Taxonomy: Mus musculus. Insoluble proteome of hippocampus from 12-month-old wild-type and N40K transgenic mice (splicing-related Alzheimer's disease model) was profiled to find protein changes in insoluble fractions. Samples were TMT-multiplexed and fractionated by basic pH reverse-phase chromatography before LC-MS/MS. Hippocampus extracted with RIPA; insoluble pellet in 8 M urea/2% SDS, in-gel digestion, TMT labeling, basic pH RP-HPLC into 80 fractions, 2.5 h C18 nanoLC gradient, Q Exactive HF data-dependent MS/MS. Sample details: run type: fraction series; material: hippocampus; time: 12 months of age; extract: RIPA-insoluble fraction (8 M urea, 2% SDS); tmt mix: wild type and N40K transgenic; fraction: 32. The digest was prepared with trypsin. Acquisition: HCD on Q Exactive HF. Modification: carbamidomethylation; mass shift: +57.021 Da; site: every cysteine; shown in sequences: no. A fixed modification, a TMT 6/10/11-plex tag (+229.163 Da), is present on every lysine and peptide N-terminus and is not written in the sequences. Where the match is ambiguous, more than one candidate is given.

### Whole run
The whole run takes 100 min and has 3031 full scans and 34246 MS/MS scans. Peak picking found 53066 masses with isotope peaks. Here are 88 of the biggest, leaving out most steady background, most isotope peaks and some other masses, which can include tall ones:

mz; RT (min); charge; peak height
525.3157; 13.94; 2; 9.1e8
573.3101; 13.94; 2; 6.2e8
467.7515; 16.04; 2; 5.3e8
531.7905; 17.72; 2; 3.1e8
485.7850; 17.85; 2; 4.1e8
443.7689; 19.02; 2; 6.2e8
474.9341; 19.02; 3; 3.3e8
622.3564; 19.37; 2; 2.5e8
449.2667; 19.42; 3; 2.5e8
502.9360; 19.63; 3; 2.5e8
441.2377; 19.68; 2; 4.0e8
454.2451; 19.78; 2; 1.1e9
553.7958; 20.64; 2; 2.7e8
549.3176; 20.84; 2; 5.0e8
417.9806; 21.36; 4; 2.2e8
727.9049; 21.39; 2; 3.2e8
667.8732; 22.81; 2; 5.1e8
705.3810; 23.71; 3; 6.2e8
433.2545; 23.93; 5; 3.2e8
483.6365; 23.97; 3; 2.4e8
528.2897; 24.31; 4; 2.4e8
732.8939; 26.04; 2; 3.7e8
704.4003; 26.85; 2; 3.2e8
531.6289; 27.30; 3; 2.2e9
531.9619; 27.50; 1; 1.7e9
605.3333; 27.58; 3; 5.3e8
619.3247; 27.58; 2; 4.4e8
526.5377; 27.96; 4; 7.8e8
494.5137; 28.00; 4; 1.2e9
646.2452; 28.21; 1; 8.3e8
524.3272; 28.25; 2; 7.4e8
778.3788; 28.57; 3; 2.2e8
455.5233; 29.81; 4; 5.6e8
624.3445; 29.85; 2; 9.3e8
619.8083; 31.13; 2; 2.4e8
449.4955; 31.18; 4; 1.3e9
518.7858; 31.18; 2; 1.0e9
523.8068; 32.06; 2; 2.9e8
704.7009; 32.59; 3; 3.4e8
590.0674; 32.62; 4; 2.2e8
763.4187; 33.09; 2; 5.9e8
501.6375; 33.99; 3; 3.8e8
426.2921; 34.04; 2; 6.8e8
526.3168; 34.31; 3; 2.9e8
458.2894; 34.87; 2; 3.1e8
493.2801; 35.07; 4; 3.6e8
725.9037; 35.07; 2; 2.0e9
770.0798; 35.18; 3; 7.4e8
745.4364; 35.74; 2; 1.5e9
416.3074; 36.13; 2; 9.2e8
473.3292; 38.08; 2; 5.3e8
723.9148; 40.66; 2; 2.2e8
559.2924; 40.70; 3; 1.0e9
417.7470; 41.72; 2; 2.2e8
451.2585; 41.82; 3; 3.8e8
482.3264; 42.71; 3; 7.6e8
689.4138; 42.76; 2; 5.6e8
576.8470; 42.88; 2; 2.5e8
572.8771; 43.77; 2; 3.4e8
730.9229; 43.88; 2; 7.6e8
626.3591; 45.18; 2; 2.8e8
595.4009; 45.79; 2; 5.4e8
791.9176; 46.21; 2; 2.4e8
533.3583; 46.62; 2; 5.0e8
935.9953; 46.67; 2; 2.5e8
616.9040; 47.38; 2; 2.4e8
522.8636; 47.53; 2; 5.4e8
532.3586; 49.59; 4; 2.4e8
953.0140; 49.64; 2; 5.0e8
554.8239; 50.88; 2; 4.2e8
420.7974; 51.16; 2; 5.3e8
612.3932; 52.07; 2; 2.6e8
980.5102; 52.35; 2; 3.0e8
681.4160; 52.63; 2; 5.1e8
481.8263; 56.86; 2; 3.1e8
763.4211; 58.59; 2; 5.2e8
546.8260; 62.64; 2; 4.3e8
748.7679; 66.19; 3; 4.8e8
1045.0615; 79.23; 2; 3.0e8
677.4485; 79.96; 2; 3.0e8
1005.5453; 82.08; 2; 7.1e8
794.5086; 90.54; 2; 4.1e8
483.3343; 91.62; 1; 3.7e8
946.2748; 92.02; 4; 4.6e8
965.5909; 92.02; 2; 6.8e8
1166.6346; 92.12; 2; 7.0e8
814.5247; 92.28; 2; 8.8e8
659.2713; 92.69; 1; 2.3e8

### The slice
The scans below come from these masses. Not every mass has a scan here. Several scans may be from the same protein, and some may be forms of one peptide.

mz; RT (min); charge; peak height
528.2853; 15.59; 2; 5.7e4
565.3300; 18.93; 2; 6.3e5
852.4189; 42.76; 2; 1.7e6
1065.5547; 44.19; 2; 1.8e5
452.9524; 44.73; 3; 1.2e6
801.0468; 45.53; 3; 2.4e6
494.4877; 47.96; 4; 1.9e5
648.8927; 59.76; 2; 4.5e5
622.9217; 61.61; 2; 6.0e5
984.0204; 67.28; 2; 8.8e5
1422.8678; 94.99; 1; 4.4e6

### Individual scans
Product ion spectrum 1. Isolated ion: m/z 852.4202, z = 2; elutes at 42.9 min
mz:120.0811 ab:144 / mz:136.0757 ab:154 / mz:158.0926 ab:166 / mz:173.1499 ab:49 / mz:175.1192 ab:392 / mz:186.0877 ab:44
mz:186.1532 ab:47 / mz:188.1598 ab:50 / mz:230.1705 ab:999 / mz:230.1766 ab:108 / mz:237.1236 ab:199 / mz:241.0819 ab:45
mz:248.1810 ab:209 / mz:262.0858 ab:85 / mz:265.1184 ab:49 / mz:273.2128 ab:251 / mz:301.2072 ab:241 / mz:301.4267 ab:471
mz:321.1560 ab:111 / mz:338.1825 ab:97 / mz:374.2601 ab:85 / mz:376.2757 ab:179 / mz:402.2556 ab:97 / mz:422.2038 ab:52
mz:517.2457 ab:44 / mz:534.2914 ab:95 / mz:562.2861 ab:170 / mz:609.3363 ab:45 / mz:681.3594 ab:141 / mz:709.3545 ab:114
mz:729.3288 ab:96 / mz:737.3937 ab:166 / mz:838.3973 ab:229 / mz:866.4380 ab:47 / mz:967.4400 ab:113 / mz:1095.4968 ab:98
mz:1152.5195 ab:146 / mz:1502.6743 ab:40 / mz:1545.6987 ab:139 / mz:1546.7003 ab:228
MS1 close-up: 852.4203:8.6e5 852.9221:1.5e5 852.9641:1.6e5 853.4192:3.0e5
Candidates, best first:
* ATCFEEQGITYR (prob. 0.99)
Peak annotations:
120.08,imm F
136.08,imm Y
158.09,y1-NH3+
175.12,y1+
186.09,internal-QG
230.17,whole tag
237.12,internal-TY-CO
262.09,internal-TC
265.12,internal-TY
273.21,a1+
301.21,b1+
321.16,y2-NH3+
338.18,y2+
374.26,a2+
402.26,b2+
422.20,y3-NH3+
534.29,a3+
562.29,b3+
609.34,y5+
681.36,a4+
709.35,b4+
737.39,y6+
838.40,b5+
866.44,y7+
967.44,b6+
1095.50,b7+
1152.52,b8+

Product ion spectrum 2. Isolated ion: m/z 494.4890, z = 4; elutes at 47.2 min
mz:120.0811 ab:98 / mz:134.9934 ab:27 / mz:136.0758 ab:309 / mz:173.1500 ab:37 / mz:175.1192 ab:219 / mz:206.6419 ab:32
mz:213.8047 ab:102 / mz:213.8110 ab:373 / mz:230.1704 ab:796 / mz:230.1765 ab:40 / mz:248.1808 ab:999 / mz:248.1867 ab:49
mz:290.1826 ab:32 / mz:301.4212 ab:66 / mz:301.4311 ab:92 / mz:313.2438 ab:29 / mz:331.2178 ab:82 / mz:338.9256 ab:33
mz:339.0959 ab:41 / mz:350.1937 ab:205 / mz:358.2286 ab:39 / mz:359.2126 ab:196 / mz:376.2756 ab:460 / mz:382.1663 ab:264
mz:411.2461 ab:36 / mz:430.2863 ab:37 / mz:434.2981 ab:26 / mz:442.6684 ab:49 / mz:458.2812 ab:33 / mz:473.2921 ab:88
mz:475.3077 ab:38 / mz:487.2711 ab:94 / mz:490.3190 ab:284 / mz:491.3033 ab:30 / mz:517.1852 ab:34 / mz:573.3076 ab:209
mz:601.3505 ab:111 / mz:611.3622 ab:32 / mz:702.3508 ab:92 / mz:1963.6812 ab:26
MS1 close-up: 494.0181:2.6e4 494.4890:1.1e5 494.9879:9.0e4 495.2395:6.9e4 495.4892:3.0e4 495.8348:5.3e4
Candidates, best first: not identified

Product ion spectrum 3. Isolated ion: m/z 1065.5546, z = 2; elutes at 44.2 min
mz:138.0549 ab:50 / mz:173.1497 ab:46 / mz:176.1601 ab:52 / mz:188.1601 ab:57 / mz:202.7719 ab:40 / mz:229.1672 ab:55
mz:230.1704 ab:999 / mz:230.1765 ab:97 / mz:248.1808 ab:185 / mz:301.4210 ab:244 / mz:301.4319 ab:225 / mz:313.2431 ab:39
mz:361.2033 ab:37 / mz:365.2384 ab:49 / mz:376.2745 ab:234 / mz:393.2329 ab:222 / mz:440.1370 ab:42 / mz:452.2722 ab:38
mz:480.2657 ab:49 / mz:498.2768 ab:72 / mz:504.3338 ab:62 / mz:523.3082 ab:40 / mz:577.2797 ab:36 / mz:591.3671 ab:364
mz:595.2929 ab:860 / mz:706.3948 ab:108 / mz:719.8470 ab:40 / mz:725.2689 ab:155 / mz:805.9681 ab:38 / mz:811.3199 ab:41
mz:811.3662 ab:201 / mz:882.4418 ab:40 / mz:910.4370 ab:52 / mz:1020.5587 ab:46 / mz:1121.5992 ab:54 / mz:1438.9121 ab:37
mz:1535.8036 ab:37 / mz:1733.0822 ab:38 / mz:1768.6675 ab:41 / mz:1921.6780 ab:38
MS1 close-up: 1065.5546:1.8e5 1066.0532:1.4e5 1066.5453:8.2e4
Candidates, best first:
* YSN(+0.98)SEVVTGSGLDSQK (prob. 0.99)
Peak annotations:
230.17,whole tag
365.24,a1+
376.27,y1+
393.23,b1+
452.27,a2+
480.27,b2+
504.33,y2+
577.28,b3-H2O+
591.37,y3+
595.29,b3+
706.39,y4+
811.37,b5+
882.44,a6+
910.44,b6+
1020.56,y8+
1121.60,y9+
1535.80,y13+

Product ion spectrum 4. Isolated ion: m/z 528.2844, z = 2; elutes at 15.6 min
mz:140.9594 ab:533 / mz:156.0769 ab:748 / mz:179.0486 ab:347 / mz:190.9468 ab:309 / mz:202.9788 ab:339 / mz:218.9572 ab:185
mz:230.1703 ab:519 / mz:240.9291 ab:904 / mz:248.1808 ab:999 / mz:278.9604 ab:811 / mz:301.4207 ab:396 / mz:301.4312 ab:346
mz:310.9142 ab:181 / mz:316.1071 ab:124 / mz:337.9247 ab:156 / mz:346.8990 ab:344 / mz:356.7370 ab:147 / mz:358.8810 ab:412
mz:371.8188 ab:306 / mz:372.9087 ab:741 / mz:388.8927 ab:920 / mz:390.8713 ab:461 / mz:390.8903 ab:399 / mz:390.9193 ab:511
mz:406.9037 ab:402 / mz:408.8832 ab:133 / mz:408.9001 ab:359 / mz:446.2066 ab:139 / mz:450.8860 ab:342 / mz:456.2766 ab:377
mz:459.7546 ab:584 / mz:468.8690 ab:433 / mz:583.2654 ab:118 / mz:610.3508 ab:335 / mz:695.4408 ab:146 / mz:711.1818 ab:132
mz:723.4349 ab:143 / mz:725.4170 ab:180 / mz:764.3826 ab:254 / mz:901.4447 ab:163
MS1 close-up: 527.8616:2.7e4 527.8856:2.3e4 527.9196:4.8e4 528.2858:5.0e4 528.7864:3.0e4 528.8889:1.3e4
Candidates, best first: unknown

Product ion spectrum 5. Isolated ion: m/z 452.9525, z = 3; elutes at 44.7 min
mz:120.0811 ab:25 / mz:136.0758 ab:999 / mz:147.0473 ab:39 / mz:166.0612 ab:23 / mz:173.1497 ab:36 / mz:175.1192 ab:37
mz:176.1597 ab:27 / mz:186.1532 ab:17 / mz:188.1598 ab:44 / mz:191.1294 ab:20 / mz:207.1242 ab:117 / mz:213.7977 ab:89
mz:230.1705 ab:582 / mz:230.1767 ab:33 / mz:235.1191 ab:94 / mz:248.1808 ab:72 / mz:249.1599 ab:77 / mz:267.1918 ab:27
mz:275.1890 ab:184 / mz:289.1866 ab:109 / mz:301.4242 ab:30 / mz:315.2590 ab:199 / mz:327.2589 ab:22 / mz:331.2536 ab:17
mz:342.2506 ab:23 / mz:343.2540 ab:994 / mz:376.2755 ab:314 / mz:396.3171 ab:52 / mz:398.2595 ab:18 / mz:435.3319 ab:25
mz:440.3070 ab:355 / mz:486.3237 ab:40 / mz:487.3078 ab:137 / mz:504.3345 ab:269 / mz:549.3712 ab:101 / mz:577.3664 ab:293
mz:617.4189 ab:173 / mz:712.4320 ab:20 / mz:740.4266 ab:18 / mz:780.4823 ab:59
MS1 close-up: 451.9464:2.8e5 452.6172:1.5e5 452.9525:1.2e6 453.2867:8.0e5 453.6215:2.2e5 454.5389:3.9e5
Candidates, best first:
* LPHYLQK (prob. 0.99)
Peak annotations:
136.08,imm Y
207.12,internal-PH-CO
230.17,whole tag
235.12,internal-PH
289.19,b3++
315.26,a1+
343.25,b1+
376.28,y1+
440.31,b2+
486.32,y2-H2O+
487.31,y2-NH3+
504.33,y2+
549.37,a3+
577.37,b3+
617.42,y3+
712.43,a4+
740.43,b4+
780.48,y4+

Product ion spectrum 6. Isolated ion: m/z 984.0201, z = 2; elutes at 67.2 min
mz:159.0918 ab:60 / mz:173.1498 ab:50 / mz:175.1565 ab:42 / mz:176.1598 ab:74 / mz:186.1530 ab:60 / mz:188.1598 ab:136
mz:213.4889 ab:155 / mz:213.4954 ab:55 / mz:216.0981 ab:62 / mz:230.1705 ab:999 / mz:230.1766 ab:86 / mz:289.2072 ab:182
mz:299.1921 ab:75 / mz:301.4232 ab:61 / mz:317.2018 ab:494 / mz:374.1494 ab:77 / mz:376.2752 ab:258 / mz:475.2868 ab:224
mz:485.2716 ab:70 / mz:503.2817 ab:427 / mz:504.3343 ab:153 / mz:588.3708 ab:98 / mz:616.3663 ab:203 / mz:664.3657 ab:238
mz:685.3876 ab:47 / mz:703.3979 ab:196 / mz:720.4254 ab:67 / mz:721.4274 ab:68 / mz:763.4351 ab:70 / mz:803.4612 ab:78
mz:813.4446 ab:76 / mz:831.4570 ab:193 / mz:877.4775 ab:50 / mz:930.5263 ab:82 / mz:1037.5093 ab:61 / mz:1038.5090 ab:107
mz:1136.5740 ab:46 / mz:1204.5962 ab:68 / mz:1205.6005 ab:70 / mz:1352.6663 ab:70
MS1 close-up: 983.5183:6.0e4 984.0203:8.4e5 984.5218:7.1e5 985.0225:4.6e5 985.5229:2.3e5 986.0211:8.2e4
Candidates, best first:
* SWLSQVCNVCQK (prob. 0.99)
Peak annotations:
159.09,imm W
216.10,internal-SQ
230.17,whole tag
289.21,a1+
317.20,b1+
374.15,internal-VCN
376.28,y1+
475.29,a2+
485.27,b2-H2O+
503.28,b2+
504.33,y2+
588.37,a3+
616.37,b3+
664.37,y3+
685.39,b4-H2O+
703.40,b4+
763.44,y4+
803.46,a5+
813.44,b5-H2O+
831.46,b5+
877.48,y5+
930.53,b6+
1037.51,y6+
1136.57,y7+
1204.60,b8+
1205.60,b8+ 13C

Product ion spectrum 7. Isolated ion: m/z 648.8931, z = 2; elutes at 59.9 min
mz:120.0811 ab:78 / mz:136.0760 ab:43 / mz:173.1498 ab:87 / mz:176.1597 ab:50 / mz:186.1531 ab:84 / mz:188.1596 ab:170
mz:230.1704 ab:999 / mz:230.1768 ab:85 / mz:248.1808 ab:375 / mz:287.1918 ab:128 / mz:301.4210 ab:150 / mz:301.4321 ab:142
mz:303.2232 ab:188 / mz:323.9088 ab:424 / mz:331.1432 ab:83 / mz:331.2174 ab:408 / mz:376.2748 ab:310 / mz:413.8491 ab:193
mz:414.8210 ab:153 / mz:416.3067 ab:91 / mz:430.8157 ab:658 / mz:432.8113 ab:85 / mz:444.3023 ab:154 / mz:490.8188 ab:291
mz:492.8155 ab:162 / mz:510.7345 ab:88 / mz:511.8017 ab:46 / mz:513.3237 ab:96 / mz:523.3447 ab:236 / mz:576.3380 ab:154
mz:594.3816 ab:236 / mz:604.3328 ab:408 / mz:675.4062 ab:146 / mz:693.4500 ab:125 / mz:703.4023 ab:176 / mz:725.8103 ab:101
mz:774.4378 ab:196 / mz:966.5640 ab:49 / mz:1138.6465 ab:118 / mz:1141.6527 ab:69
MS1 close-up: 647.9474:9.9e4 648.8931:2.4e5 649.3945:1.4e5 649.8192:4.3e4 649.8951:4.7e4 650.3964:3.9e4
Candidates, best first:
* TLCVAFK (prob. 0.99)
Peak annotations:
120.08,imm F
230.17,whole tag
303.22,a1+
331.14,internal-CVA
331.22,b1+
376.27,y1+
416.31,a2+
444.30,b2+
523.34,y2+
576.34,a3+
594.38,y3+
604.33,b3+
675.41,a4+
693.45,y4+
703.40,b4+
774.44,b5+
966.56,y6+

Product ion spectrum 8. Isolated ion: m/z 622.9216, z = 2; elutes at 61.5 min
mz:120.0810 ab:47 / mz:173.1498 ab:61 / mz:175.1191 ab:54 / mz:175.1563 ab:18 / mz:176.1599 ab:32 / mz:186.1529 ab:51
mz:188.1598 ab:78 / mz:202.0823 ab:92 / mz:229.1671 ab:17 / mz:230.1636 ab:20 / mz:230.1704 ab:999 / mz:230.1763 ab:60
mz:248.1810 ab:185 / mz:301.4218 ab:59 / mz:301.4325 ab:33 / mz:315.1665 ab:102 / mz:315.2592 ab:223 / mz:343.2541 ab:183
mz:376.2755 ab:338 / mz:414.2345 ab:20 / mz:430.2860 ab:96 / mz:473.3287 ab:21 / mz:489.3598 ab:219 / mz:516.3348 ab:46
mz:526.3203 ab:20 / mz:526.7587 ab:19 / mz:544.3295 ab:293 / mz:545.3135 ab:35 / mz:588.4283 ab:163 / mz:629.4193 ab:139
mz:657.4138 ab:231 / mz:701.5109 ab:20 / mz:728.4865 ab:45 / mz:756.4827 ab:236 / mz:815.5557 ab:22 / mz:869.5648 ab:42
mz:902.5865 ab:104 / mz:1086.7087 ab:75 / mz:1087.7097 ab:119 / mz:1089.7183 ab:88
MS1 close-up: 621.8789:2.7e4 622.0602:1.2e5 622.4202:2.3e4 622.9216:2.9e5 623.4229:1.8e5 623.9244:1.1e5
Candidates, best first:
* ISNIVIK (prob. 0.99)
Peak annotations:
202.08,internal-SN
230.17,whole tag
315.17,internal-SNI
315.26,a1+
343.25,b1+
376.28,y1+
414.23,internal-SNIV
430.29,b2+
489.36,y2+
516.33,a3+
526.32,b3-H2O+
544.33,b3+
588.43,y3+
629.42,a4+
657.41,b4+
701.51,y4+
728.49,a5+
756.48,b5+
815.56,y5+
869.56,b6+
902.59,y6+

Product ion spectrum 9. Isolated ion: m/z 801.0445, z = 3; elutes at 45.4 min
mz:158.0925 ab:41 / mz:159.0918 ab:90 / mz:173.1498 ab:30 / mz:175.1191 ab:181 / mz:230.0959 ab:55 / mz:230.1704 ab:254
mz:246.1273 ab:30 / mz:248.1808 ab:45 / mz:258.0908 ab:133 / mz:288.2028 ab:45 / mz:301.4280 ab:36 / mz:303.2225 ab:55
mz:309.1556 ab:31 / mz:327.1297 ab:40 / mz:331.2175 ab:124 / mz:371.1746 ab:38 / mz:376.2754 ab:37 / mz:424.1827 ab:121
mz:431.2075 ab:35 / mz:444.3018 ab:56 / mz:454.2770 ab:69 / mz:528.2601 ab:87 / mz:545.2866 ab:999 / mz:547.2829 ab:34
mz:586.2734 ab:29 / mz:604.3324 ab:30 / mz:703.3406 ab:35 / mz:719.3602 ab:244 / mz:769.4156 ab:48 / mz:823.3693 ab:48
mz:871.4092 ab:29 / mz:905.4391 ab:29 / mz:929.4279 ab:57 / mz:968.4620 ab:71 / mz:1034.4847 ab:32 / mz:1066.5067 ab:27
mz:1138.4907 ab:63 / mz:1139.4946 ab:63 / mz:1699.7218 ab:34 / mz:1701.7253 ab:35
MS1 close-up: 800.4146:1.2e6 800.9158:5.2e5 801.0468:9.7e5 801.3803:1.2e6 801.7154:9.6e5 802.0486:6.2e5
Candidates, best first:
* TICDWEGGREPPNDPCLR (prob. 0.99)
Peak annotations:
158.09,y1-NH3+
159.09,imm W
175.12,y1+
230.10,internal-PC-CO
230.17,whole tag
258.09,internal-PC
288.20,y2+
303.22,a1+
309.16,internal-PPN
327.13,internal-PND
331.22,b1+
371.17,internal-PCL
424.18,internal-PPND
431.21,y3-NH3+
444.30,b2+
528.26,y4-NH3+
545.29,y4+
604.33,b3+
719.36,b4+
871.41,y7+
905.44,b5+
968.46,y8+
1034.48,b6+

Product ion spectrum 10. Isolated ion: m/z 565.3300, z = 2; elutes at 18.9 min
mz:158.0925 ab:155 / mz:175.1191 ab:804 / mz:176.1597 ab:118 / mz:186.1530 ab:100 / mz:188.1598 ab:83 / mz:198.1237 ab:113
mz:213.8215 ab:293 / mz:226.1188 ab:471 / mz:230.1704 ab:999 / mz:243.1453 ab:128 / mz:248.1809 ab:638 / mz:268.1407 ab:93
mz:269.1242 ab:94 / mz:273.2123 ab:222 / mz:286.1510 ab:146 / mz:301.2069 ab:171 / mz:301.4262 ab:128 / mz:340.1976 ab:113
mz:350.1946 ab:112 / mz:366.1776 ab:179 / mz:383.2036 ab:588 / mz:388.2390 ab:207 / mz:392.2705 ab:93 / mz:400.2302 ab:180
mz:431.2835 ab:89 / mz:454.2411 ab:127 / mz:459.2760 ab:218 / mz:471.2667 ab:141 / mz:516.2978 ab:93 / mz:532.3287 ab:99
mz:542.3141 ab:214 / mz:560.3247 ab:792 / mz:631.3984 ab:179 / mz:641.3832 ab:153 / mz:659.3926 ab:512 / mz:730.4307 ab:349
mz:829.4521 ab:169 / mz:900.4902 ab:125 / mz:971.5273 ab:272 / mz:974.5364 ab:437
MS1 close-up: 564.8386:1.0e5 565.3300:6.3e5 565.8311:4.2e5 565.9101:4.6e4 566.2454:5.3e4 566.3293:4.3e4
Candidates, best first:
* ASATVAPQR (prob. 0.99)
Peak annotations:
158.09,y1-NH3+
175.12,y1+
198.12,internal-PQ-CO
226.12,internal-PQ
230.17,whole tag
273.21,a1+
286.15,y2-NH3+
301.21,b1+
383.20,y3-NH3+
388.24,b2+
400.23,y3+
431.28,a3+
454.24,y4-NH3+
459.28,b3+
471.27,y4+
532.33,a4+
542.31,b4-H2O+
560.32,b4+
631.40,a5+
641.38,b5-H2O+
659.39,b5+
730.43,b6+
829.45,y8+

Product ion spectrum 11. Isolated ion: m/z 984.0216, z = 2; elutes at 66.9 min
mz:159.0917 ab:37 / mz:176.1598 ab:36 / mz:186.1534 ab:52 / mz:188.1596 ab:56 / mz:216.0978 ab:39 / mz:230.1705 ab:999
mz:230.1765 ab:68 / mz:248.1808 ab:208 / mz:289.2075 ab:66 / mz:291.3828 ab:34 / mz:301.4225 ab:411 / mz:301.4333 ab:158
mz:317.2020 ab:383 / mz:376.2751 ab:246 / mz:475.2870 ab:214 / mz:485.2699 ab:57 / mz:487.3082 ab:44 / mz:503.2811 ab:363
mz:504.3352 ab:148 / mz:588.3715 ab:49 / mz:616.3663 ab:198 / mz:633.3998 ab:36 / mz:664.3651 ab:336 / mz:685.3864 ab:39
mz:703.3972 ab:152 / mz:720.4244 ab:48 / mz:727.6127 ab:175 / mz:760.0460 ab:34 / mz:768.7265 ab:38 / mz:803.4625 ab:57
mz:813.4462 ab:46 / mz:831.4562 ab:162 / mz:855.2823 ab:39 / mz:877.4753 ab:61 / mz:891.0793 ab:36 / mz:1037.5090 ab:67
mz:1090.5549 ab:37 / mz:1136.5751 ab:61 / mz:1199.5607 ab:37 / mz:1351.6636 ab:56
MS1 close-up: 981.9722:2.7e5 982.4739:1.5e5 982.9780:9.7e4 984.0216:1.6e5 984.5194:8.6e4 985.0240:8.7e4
The same precursor as scan 6 and at about the same time. Recurring here: scan 6's b4+, b5+, y1+, y2+, y3+, y5+, y6+ and y7+.
Candidates, best first:
* SWLSQVCNVCQK (prob. 0.99)
Peak annotations:
159.09,imm W
216.10,internal-SQ
230.17,whole tag
289.21,a1+
317.20,b1+
376.28,y1+
475.29,a2+
485.27,b2-H2O+
487.31,y2-NH3+
503.28,b2+
504.34,y2+
588.37,a3+
616.37,b3+
664.37,y3+
685.39,b4-H2O+
703.40,b4+
803.46,a5+
813.45,b5-H2O+
831.46,b5+
877.48,y5+
1037.51,y6+
1090.55,b7+
1136.58,y7+
1351.66,y9+

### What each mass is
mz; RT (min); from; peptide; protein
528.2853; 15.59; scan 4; unknown; -
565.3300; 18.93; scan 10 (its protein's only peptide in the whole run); ASATVAPQR; Fam216b (rests on one peptide)
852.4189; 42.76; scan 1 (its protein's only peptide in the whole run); ATCFEEQGITYR; Plat (rests on one peptide)
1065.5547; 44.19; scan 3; YSN(+0.98)SEVVTGSGLDSQK; Cyfip2
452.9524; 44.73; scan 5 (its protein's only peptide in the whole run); LPHYLQK; Ctps1 (rests on one peptide)
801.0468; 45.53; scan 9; TICDWEGGREPPNDPCLR; Cyfip2
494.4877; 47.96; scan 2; unknown; -
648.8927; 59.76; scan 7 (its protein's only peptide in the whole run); TLCVAFK; Atp11c (rests on one peptide)
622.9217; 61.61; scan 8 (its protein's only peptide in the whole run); ISNIVIK; Pigs (rests on one peptide)
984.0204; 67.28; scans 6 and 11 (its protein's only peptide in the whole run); SWLSQVCNVCQK; Ksr1 (rests on one peptide)
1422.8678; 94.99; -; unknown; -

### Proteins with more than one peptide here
- Scans 3 and 9: 2 peptides of Cytoplasmic FMR1-interacting protein 2 (Cyfip2, Q5SQX6). These scans cover residues 366-381 and 516-533 of its 1253 residues.